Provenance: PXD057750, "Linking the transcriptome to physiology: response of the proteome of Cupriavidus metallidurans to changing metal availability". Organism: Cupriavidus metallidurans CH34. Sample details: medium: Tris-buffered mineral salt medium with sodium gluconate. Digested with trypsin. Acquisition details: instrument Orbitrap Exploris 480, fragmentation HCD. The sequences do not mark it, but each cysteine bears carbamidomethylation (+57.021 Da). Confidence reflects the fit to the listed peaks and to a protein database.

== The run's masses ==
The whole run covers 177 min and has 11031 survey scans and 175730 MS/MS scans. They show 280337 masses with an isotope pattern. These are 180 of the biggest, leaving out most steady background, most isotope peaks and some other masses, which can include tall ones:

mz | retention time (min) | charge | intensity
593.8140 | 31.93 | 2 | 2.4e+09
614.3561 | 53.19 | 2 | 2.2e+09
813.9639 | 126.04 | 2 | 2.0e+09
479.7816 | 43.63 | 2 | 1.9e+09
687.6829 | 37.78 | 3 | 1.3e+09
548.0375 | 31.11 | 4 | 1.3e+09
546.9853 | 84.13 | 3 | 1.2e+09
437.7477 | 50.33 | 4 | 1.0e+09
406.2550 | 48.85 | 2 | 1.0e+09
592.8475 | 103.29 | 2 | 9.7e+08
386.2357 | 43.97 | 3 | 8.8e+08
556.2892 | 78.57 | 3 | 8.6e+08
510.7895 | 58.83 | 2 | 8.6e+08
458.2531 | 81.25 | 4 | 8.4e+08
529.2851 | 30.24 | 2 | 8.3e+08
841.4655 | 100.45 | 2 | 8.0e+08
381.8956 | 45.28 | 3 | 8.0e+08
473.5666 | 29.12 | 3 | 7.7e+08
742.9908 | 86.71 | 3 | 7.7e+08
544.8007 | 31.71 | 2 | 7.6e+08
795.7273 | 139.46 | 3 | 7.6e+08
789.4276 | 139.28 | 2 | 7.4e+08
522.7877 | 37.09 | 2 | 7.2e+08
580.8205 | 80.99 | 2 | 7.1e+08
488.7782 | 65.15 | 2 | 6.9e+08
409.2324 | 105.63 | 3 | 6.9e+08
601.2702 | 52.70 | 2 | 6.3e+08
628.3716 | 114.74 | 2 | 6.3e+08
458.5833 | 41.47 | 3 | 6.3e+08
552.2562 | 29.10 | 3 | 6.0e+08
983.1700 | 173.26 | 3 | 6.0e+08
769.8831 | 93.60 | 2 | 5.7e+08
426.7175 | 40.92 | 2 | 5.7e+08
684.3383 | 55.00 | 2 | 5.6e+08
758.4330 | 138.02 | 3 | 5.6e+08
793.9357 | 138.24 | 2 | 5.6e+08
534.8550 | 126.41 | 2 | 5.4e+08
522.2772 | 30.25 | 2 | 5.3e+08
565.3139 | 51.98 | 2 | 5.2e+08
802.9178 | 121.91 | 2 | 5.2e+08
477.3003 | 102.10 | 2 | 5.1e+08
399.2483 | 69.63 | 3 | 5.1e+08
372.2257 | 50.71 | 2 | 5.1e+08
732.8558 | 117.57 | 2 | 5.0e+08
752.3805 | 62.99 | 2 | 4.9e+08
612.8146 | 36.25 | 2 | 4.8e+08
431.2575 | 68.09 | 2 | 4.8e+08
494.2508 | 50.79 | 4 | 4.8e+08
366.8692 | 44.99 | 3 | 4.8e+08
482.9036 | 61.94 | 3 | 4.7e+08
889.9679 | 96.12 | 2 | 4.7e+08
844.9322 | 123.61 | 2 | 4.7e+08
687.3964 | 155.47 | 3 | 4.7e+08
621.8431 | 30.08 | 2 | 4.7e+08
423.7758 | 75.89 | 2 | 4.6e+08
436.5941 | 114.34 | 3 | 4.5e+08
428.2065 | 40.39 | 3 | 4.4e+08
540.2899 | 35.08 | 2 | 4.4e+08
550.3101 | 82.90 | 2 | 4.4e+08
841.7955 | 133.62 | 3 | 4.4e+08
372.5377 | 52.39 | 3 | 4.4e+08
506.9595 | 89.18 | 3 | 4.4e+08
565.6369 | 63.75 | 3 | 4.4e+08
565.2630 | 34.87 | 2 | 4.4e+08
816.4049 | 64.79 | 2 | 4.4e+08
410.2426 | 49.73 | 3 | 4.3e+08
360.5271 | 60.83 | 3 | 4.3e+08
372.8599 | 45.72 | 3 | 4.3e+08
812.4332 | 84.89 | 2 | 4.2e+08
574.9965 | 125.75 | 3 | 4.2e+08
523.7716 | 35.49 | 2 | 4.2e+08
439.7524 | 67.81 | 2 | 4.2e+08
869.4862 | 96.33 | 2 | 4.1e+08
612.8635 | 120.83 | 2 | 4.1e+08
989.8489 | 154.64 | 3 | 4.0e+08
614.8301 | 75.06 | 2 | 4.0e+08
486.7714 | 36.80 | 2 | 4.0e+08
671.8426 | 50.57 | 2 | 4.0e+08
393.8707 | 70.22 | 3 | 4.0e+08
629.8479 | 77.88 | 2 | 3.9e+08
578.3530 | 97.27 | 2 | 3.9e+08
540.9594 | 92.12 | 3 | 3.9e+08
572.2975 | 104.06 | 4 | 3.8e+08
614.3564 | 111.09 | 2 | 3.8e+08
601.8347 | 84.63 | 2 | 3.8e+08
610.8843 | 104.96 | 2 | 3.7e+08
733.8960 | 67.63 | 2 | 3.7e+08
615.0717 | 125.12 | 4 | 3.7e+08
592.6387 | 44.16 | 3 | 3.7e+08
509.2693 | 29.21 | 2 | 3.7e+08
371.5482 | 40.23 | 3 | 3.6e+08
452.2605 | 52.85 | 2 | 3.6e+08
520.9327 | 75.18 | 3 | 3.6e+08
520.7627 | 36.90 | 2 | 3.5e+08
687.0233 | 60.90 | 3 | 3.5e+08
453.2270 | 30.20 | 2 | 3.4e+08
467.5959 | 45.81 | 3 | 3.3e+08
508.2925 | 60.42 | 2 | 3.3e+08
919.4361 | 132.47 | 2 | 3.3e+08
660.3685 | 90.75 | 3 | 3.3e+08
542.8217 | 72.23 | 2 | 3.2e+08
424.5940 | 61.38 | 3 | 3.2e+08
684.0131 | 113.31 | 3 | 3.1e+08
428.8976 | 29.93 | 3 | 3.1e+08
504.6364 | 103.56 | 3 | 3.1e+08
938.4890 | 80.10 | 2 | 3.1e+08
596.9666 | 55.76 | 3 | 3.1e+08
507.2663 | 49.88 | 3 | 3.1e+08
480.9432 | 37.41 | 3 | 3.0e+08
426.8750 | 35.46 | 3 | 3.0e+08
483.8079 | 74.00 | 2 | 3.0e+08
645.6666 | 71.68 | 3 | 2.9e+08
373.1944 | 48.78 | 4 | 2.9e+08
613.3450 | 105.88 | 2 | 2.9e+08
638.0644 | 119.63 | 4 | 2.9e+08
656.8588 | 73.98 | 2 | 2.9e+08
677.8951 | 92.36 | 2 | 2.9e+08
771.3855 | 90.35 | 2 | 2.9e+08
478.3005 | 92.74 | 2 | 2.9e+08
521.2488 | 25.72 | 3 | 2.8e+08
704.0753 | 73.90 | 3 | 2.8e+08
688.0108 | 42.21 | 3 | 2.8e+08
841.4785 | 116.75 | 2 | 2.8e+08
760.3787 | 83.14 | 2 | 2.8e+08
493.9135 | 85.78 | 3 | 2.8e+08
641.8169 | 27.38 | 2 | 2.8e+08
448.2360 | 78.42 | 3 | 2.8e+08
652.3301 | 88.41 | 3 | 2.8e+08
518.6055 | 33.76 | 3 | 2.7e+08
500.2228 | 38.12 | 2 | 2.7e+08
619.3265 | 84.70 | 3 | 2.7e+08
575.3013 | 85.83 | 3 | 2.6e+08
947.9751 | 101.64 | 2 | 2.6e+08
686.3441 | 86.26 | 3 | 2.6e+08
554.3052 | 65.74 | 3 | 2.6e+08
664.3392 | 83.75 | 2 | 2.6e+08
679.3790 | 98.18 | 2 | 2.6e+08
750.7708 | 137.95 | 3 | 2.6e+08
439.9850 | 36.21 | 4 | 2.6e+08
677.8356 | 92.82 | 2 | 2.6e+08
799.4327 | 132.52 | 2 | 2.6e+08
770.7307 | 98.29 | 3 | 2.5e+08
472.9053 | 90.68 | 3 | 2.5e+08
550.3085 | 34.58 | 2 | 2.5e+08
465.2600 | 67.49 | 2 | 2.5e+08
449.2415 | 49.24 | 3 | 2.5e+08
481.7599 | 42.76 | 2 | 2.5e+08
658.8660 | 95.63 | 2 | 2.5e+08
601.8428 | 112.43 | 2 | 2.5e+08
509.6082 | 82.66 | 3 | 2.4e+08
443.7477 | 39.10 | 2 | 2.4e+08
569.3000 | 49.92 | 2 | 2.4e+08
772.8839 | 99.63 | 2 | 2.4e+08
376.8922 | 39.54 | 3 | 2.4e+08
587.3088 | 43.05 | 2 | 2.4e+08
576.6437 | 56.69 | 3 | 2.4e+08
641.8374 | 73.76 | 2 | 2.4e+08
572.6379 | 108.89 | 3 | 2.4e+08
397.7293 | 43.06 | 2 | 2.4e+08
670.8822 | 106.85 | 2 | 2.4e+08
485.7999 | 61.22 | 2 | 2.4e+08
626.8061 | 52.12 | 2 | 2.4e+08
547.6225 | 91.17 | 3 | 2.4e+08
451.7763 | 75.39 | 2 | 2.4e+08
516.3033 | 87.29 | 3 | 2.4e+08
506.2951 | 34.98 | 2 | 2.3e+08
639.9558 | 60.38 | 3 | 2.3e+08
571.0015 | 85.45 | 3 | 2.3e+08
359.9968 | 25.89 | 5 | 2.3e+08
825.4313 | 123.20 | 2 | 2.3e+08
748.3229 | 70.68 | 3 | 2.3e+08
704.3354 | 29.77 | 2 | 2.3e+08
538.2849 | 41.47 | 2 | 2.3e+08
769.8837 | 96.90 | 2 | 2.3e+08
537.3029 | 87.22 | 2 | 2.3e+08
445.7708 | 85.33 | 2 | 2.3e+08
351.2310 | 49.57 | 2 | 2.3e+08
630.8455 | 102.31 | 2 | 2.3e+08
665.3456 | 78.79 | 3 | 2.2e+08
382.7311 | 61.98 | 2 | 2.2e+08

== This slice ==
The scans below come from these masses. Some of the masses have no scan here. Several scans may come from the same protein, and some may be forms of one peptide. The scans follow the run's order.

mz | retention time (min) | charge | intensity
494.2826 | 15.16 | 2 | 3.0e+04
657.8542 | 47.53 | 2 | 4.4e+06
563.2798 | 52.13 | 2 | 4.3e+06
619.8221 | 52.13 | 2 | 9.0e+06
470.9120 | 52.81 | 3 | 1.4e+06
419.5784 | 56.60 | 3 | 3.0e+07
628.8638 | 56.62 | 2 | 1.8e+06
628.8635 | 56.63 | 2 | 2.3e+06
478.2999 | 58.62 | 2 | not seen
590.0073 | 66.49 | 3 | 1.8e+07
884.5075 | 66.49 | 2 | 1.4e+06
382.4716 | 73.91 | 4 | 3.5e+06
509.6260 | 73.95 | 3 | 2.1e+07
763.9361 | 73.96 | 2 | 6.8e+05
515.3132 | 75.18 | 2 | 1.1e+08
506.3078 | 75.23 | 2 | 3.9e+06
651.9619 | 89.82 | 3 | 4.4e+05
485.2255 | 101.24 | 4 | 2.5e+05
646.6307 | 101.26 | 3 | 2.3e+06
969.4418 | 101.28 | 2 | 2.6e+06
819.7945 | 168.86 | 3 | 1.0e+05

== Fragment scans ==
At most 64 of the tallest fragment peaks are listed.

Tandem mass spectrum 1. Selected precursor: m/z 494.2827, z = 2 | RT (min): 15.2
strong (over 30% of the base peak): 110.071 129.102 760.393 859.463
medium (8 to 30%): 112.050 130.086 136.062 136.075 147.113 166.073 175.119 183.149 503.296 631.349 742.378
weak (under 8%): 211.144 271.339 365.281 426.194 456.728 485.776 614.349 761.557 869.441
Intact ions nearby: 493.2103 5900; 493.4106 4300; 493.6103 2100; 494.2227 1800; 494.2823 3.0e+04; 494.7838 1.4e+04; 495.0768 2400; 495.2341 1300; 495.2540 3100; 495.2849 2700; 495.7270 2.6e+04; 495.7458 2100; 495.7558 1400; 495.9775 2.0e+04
What each peak is:
  175.119 y1
  503.296 y4
  631.349 y5
  760.393 y6
  859.463 y7
  742.378 y6-H2O
  211.144 b2-NH3
  485.776 p-NH3^2
Candidate sequences: {"KVEQSLQR": "99%"}

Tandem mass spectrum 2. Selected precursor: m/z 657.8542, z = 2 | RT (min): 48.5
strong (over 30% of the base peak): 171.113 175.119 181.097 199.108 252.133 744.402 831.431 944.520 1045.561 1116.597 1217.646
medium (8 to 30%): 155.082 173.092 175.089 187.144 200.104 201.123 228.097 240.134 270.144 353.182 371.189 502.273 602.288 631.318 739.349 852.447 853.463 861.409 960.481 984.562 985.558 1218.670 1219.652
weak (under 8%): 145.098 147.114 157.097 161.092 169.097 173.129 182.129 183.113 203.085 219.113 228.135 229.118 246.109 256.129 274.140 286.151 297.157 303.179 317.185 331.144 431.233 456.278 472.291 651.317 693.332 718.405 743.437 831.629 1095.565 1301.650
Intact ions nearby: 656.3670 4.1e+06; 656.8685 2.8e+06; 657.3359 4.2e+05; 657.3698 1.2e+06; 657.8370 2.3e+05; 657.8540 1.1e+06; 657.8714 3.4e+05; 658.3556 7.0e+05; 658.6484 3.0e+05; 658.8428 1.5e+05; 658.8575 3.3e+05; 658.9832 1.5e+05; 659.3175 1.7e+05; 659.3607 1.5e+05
What each peak is:
  175.119 y1
  303.179 y2
  431.233 y3
  502.273 y4
  631.318 y5
  744.402 y6
  831.431 y7
  944.520 y8
  1045.561 y9
  1116.597 y10
  1217.646 y11
  199.108 b2
  270.144 b3
  371.189 b4
  286.151 y2-NH3
  181.097 b2-H2O
  252.133 b3-H2O
  353.182 b4-H2O
  171.113 a2
  145.098 int TA-CO
  155.082 int TA-H2O
  173.092 int TA
  173.129 int LS-CO
  183.113 int LS-H2O
  200.104 int AQ
  201.123 int LS
  256.129 int TAT-H2O
  274.140 int TAT
Candidate sequences: {"PTATLSLEAQQR": "99%"}

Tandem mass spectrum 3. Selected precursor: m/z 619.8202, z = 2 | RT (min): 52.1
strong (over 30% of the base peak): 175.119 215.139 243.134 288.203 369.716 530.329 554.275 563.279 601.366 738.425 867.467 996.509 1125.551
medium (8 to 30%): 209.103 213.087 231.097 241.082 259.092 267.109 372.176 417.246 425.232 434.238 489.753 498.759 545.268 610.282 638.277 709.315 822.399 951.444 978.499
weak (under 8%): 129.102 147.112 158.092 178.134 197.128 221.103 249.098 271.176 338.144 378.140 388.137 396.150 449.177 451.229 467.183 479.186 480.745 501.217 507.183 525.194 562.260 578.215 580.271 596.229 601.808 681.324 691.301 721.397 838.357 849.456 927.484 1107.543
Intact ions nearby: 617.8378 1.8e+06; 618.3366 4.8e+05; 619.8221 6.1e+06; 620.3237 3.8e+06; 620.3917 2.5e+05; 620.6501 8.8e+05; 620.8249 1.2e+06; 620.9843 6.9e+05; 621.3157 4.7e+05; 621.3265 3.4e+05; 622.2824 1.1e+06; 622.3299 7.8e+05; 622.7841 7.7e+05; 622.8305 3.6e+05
What each peak is:
  175.119 y1
  288.203 y2
  417.246 y3
  530.329 y4
  601.366 y5
  738.425 y6
  369.716 y6^2
  867.467 y7
  434.238 y7^2
  996.509 y8
  498.759 y8^2
  1125.551 y9
  563.279 y9^2
  243.134 b2
  372.176 b3
  501.217 b4
  638.277 b5
  709.315 b6
  822.399 b7
  951.444 b8
  158.092 y1-NH3
  271.176 y2-NH3
  721.397 y6-NH3
  849.456 y7-H2O
  425.232 y7-H2O^2
  978.499 y8-H2O
  489.753 y8-H2O^2
  1107.543 y9-H2O
  554.275 y9-H2O^2
  691.301 b6-H2O
  215.139 a2
  610.282 a5
  681.324 a6
  209.103 int HA
  231.097 int EE-CO
  241.082 int EE-H2O
  249.098 int EH-H2O
  259.092 int EE
  267.109 int EH
  338.144 int EHA
  378.140 int EEH-H2O
  388.137 int EEE
  396.150 int EEH
  451.229 int EHAL
  525.194 int EEEH
Candidate sequences: {"IEEEHALELR": "99%"}

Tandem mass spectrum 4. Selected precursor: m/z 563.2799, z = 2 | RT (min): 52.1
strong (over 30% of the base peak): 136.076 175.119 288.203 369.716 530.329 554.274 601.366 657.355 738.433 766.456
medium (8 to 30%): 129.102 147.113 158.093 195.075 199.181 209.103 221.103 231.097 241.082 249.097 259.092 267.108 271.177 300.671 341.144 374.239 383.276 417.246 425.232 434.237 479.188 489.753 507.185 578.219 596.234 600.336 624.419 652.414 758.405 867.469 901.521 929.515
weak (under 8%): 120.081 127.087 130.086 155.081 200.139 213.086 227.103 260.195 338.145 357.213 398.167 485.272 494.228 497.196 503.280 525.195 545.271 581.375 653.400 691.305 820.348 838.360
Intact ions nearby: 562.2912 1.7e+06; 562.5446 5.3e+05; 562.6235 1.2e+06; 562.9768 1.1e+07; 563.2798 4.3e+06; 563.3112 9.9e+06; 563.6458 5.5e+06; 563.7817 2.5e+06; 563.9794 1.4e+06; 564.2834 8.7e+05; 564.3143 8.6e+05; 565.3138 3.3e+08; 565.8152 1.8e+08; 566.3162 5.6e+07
Against scan 3, this peptide measures about 113.08 Da lighter. The two peak together, so the shorter may have broken off the longer in the ion source. Shared peaks include that scan's y1, y2, y3, y4, y5, y6^2, y7 and y7^2. Moved by the same mass: that scan's b3 to 259.092 (b2 here), b5 to 525.195 (b4 here), b6 to 596.234 (b5 here), b8 to 838.360 (b7 here).
What each peak is:
  175.119 y1
  288.203 y2
  417.246 y3
  530.329 y4
  601.366 y5
  369.716 y6^2
  867.469 y7
  434.237 y7^2
  259.092 b2
  525.195 b4
  596.234 b5
  838.360 b7
  158.093 y1-NH3
  271.177 y2-NH3
  425.232 y7-H2O^2
  489.753 y8-H2O^2
  241.082 b2-H2O
  507.185 b4-H2O
  578.219 b5-H2O
  691.305 b6-H2O
  820.348 b7-H2O
  231.097 a2
  497.196 a4
  554.274 p-H2O^2
  209.103 int HA
  249.097 int EH-H2O
  267.108 int EH
  338.145 int EHA
Candidate sequences: {"EEEHALELR": "99%"}

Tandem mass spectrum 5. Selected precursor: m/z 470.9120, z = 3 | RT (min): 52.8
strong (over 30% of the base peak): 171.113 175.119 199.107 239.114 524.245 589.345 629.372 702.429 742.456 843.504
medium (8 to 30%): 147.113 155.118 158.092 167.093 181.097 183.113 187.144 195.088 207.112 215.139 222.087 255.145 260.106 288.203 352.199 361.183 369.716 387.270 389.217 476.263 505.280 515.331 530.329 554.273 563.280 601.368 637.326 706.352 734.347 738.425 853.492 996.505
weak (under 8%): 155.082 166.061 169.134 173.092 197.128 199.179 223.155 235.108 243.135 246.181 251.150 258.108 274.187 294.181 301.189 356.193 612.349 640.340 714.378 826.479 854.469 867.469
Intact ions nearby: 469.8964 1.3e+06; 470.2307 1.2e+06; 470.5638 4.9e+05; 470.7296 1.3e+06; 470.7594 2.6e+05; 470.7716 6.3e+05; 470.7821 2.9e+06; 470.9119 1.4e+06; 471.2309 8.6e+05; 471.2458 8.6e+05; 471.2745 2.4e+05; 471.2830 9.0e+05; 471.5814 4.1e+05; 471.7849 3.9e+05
Compared with scan 3, this peptide measures about 172.09 Da heavier. The peaks in common include scan 3's y2, y4, y5, y6, y6^2, y7, y8 and y9^2.
What each peak is:
  175.119 y1
  288.203 y2
  530.329 y4
  601.368 y5
  301.189 y5^2
  738.425 y6
  369.716 y6^2
  867.469 y7
  996.505 y8
  563.280 y9^2
  173.092 b2
  158.092 y1-NH3
  554.273 y9-H2O^2
  155.082 b2-H2O
Candidate sequences: {"ATIEEEHALELR": "99%"}
Likely also present: PTINQLVR, 2+, precursor 470.78. Ions: b2 199.107, y2 274.187, y3 387.270, y4 515.331, y5 629.372, y6 742.456, y7 843.504

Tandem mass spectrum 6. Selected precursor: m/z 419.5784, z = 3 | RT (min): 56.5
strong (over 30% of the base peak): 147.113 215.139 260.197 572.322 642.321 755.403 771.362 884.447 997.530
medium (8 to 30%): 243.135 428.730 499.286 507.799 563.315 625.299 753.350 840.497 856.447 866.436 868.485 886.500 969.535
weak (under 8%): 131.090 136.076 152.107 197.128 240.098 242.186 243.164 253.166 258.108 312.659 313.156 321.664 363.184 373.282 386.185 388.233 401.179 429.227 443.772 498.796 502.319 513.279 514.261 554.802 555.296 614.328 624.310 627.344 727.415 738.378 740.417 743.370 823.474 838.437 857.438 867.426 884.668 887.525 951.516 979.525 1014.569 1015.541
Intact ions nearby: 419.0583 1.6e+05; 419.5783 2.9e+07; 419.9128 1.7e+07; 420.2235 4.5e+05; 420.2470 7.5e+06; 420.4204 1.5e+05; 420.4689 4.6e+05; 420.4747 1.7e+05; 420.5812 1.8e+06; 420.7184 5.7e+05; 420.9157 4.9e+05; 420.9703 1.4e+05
What each peak is:
  147.113 y1
  260.197 y2
  373.282 y3
  502.319 y4
  443.772 y7^2
  507.799 y8^2
  572.322 y9^2
  243.135 b2
  755.403 b6
  884.447 b7
  997.530 b8
  242.186 y2-H2O
  498.796 y8-H2O^2
  499.286 y8-NH3^2
  563.315 y9-H2O^2
  738.378 b6-NH3
  866.436 b7-H2O
  867.426 b7-NH3
  979.525 b8-H2O
  215.139 a2
  856.447 a7
  969.535 a8
  240.098 int EQ-H2O
  258.108 int EQ
  401.179 int RDE
  513.279 int QLRD
  514.261 int LRDE
Candidate sequences: {"LEQLRDEILK": "99%"}

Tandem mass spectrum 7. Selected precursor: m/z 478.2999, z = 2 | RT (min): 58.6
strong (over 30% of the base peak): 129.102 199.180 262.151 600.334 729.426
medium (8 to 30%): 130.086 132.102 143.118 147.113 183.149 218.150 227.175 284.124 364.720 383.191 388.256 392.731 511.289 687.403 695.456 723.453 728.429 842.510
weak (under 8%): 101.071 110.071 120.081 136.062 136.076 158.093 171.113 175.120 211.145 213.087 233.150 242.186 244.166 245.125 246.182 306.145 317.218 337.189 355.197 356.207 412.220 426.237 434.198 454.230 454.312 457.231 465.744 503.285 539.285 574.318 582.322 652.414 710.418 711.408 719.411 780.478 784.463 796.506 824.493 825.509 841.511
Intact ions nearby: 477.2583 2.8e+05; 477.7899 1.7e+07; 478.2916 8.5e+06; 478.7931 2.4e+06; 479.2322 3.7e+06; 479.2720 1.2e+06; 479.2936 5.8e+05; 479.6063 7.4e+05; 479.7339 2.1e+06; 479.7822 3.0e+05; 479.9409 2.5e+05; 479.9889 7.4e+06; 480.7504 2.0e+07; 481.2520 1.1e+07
What each peak is:
  132.102 y1
  233.150 y2
  729.426 y7
  842.510 y8
  227.175 b2
  454.312 b4
  652.414 b6
  723.453 b7
  824.493 b8
  711.408 y7-H2O
  356.207 y7-H2O^2
  199.180 a2
  695.456 a7
  796.506 a8
Candidate sequences: {"LLARPTATL": "99%"}

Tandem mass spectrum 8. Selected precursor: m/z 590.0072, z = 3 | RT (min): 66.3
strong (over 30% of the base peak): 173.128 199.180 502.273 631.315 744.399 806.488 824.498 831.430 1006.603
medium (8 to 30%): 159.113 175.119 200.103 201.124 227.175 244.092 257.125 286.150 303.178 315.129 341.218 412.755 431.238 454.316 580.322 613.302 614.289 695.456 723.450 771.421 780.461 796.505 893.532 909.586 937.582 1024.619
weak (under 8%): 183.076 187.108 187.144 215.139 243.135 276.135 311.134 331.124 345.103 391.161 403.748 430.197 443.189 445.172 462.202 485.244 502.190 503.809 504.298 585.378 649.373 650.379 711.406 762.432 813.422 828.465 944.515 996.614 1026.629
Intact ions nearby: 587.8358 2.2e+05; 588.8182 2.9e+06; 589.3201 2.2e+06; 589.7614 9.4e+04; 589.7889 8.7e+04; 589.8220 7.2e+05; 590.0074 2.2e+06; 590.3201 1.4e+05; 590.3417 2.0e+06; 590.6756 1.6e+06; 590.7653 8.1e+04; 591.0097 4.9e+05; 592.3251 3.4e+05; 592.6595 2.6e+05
Relative to scan 2, the neutral mass is about 453.31 Da heavier. Shared peaks include that scan's y1, y2, y3, y4, y5, y6, y7 and y8. Shifted by that mass: scan 2's b3 to 723.450 (b7 here), b4 to 824.498 (b8 here).
What each peak is:
  175.119 y1
  303.178 y2
  431.238 y3
  502.273 y4
  631.315 y5
  744.399 y6
  831.430 y7
  944.515 y8
  771.421 y14^2
  227.175 b2
  454.316 b4
  723.450 b7
  824.498 b8
  412.755 b8^2
  937.582 b9
  1024.619 b10
  286.150 y2-NH3
  485.244 y4-NH3
  613.302 y5-H2O
  614.289 y5-NH3
  813.422 y7-H2O
  806.488 b8-H2O
  403.748 b8-H2O^2
  1006.603 b10-H2O
  503.809 b10-H2O^2
  504.298 b10-NH3^2
  199.180 a2
  695.456 a7
  796.505 a8
  909.586 a9
  996.614 a10
  173.128 int LS-CO
  187.144 int TL-CO
  200.103 int AQ
  201.124 int LS
  215.139 int TL
  243.135 int LE
  257.125 int QQ
Candidate sequences: {"LLARPTATLSLEAQQR": "99%"}

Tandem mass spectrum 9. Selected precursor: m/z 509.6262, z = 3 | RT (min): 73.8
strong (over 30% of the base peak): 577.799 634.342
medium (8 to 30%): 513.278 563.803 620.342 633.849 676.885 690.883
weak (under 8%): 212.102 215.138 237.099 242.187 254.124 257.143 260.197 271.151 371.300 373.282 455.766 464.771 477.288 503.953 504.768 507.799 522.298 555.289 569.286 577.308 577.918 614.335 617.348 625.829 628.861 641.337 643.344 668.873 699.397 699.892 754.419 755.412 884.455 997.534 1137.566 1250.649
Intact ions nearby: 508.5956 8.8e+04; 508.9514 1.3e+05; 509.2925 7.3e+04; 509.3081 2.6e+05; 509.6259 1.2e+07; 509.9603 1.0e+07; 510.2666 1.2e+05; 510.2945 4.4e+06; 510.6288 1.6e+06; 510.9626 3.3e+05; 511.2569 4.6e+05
Compared with scan 6, this peptide measures about 270.14 Da heavier. Recurring here: scan 6's y2, y3 and y8^2. Moved by the same mass: scan 6's b2 to 513.278 (b4 here).
What each peak is:
  260.197 y2
  373.282 y3
  617.348 y5
  507.799 y8^2
  628.861 y10^2
  271.151 b2
  513.278 b4
  257.143 b4^2
  641.337 b5
  754.419 b6
  455.766 b7^2
  577.799 b9^2
  634.342 b10^2
  690.883 b11^2
  242.187 y2-H2O
  563.803 y9-NH3^2
  254.124 b2-NH3
  504.768 b8-NH3^2
  1137.566 b9-NH3
  569.286 b9-NH3^2
  1250.649 b10-NH3
  625.829 b10-NH3^2
  503.953 p-NH3^3
Candidate sequences: {"NRLEQLRDEILK": "99%"}

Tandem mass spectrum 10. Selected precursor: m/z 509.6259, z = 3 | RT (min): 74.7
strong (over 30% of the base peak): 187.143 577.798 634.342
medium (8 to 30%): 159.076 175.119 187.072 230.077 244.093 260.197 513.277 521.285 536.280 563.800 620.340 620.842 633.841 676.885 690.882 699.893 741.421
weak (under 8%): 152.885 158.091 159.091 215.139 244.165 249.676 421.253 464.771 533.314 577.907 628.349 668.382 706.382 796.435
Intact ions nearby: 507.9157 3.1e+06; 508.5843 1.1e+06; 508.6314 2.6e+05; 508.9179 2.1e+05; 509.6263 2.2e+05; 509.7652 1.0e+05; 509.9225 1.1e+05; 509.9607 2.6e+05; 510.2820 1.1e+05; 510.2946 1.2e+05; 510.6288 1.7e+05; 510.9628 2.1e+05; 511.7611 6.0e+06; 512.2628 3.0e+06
Same precursor as scan 9. The peaks in common include scan 9's b4, b9^2, b10^2, b11^2 and y2.
What each peak is:
  260.197 y2
  187.143 y3^2
  513.277 b4
  577.798 b9^2
  634.342 b10^2
  690.882 b11^2
Candidate sequences: {"NRLEQLRDEILK": "90%"}

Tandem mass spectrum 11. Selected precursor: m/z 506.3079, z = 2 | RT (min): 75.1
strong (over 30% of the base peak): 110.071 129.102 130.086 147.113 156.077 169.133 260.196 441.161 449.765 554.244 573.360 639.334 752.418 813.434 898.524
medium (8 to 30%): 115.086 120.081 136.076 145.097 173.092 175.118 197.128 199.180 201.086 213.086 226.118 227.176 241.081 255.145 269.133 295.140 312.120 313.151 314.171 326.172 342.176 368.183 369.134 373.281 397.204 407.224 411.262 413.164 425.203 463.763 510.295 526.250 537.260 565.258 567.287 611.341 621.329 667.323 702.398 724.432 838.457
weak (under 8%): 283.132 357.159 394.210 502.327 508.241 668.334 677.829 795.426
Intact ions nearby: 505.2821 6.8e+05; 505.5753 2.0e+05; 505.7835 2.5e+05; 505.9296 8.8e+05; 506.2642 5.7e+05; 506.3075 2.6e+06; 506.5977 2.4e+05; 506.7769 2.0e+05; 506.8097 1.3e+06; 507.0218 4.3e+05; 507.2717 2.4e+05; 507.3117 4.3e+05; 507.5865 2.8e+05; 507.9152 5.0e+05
What each peak is:
  147.113 y1
  260.196 y2
  373.281 y3
  502.327 y4
  573.360 y5
  702.398 y6
  898.524 y8
  449.765 y8^2
  227.176 b2
  510.295 b5
  639.334 b6
  752.418 b7
  129.102 y1-H2O
  130.086 y1-NH3
  621.329 b6-H2O
  199.180 a2
  611.341 a6
  314.171 int AEI
  326.172 int LT(-h2o)E
  413.164 int T(-h2o)EAE
Candidate sequences: {"LLT(-h2o)EAEILK": "90%"}

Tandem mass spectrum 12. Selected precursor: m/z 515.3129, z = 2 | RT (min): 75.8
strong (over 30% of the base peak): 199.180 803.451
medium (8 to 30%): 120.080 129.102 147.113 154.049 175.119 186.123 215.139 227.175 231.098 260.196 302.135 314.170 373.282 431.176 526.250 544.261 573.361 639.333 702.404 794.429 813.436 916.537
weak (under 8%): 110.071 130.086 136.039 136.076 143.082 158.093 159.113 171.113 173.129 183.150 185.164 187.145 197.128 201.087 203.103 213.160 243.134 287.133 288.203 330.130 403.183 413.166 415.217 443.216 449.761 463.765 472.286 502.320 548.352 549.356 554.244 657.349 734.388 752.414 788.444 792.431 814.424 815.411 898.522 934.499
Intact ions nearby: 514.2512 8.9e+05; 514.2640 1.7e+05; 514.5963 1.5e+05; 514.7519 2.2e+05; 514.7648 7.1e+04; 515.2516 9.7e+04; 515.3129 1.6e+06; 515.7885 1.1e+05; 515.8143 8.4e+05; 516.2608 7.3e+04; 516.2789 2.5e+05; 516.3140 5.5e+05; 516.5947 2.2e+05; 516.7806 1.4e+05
Compared with scan 11, this peptide measures about 18.01 Da heavier. Recurring here: scan 11's b2, y1, y2, y3, y4, y5 and y6. Shifted by that mass: that scan's b6 to 657.349, y8 to 916.537.
What each peak is:
  147.113 y1
  260.196 y2
  373.282 y3
  502.320 y4
  573.361 y5
  702.404 y6
  803.451 y7
  916.537 y8
  227.175 b2
  657.349 b6
  129.102 y1-H2O
  130.086 y1-NH3
  898.522 y8-H2O
  449.761 y8-H2O^2
  639.333 b6-H2O
  752.414 b7-H2O
  199.180 a2
  187.145 int LT-CO
  197.128 int LT-H2O
  201.087 int EA
  203.103 int TE-CO
  215.139 int LT
  231.098 int TE
  243.134 int EI
  302.135 int TEA
  314.170 int AEI
  330.130 int EAE
  415.217 int LTEA
  431.176 int TEAE
  443.216 int EAEI
Candidate sequences: {"LLTEAEILK": "99%"}

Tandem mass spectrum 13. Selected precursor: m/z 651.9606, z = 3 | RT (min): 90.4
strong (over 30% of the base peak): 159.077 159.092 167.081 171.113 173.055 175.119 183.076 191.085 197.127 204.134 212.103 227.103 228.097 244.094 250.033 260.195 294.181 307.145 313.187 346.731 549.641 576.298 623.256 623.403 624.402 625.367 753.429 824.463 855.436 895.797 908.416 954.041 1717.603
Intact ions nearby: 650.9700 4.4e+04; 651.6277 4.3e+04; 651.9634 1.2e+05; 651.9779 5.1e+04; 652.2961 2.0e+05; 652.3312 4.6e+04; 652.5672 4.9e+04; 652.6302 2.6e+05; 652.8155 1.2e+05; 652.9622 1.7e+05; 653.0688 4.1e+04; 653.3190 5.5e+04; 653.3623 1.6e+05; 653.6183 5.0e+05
What each peak is:
  294.181 y2
  625.367 y5
  313.187 y5^2
  753.429 y6
  824.463 y7
  191.085 a2
Candidate sequences: {"MSDKDYM(ox)NEAQLAFFK": "75%", "M(ox)SDKDYMNEAQLAFFK": "15%"}
The peaks do not settle the modification site.

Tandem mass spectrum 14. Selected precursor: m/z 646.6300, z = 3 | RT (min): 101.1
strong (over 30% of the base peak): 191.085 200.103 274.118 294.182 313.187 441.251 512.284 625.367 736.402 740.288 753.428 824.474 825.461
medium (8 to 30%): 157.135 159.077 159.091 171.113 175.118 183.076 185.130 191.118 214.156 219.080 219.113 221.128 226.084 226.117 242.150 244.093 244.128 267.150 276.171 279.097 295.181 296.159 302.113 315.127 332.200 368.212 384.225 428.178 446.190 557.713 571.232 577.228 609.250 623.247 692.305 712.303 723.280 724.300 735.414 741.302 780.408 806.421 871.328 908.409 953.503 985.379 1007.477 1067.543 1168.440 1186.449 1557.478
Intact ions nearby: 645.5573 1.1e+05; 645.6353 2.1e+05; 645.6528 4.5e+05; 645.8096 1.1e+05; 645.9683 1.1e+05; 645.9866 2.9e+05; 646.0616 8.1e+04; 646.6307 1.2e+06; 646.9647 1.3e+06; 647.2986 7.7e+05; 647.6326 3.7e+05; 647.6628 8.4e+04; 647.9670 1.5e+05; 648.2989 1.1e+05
What each peak is:
  294.182 y2
  441.251 y3
  221.128 y3^2
  512.284 y4
  625.367 y5
  313.187 y5^2
  753.428 y6
  824.474 y7
  953.503 y8
  1067.543 y9
  219.080 b2
  577.228 b5
  740.288 b6
  871.328 b7
  985.379 b8
  557.713 b9^2
  276.171 y2-H2O
  736.402 y6-NH3
  1168.440 b10-NH3
  191.085 a2
  157.135 int LA-CO
  185.130 int LA
  191.118 int AF-CO
  200.103 int AQ
  214.156 int QL-CO
  219.113 int AF
  226.084 int NE-H2O
  242.150 int QL
  244.093 int NE
  244.128 int DK
  279.097 int DY
  315.127 int NEA
  384.225 int AQLA
  446.190 int SDKD
Candidate sequences: {"MSDKDYMNEAQLAFFK": "99%"}

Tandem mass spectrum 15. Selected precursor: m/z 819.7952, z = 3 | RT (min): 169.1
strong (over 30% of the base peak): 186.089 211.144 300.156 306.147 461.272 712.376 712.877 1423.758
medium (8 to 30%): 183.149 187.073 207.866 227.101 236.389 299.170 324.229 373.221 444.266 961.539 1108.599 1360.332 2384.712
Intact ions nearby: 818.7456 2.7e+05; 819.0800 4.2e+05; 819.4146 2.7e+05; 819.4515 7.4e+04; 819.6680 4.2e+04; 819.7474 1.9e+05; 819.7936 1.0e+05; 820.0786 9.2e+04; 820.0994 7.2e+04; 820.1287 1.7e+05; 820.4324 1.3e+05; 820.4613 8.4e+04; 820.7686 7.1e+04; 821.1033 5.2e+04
What each peak is:
  373.221 y3
  1108.599 y9
  1423.758 y12
  712.376 y12^2
  187.073 b2
  300.156 b3
  324.229 int LPL
  712.877 y12^2 M+1
Candidate sequences: {"EGLLGQLPLLPFAGHIEWLPTR": "60%"}

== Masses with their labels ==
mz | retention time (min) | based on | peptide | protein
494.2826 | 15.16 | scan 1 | KVEQSLQR | dksA
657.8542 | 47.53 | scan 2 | PTATLSLEAQQR | dksA
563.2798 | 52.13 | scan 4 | EEEHALELR | dksA
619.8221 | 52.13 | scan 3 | IEEEHALELR | dksA
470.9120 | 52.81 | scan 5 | ATIEEEHALELR | dksA
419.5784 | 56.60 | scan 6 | LEQLRDEILK | dksA
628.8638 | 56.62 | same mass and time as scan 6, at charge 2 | LEQLRDEILK | dksA
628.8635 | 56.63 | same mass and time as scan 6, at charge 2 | LEQLRDEILK | dksA
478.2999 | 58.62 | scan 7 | LLARPTATL | dksA
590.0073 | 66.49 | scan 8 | LLARPTATLSLEAQQR | dksA
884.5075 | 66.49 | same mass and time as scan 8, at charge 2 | LLARPTATLSLEAQQR | dksA
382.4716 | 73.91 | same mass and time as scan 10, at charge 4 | NRLEQLRDEILK | dksA
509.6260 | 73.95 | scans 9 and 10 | NRLEQLRDEILK | dksA
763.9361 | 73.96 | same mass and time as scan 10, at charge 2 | NRLEQLRDEILK | dksA
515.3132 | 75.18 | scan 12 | LLTEAEILK | dksA
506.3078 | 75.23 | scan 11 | LLT(-h2o)EAEILK | dksA
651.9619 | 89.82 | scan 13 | MSDKDYM(ox)NEAQLAFFK (site uncertain) | dksA
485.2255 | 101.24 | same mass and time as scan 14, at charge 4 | MSDKDYMNEAQLAFFK | dksA
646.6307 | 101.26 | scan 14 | MSDKDYMNEAQLAFFK | dksA
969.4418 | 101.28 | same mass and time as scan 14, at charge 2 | MSDKDYMNEAQLAFFK | dksA
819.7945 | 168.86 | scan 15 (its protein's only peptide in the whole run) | EGLLGQLPLLPFAGHIEWLPTR (uncertain) | Hydrolase of the alpha/beta-hydrolase fold family, YheT type (Q1LR51), if the peptide is right (rests on one peptide)

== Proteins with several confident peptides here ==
- Scans 1, 2, 3, 4, 5, 6, 7, 8, 9, 10, 11, 12, 13 and 14: 11 peptides of RNA polymerase-binding transcription factor DksA (dksA, Q1LS64). These scans cover residues 96-132, 154-165, 176-183 and 204-219 of its 229 residues.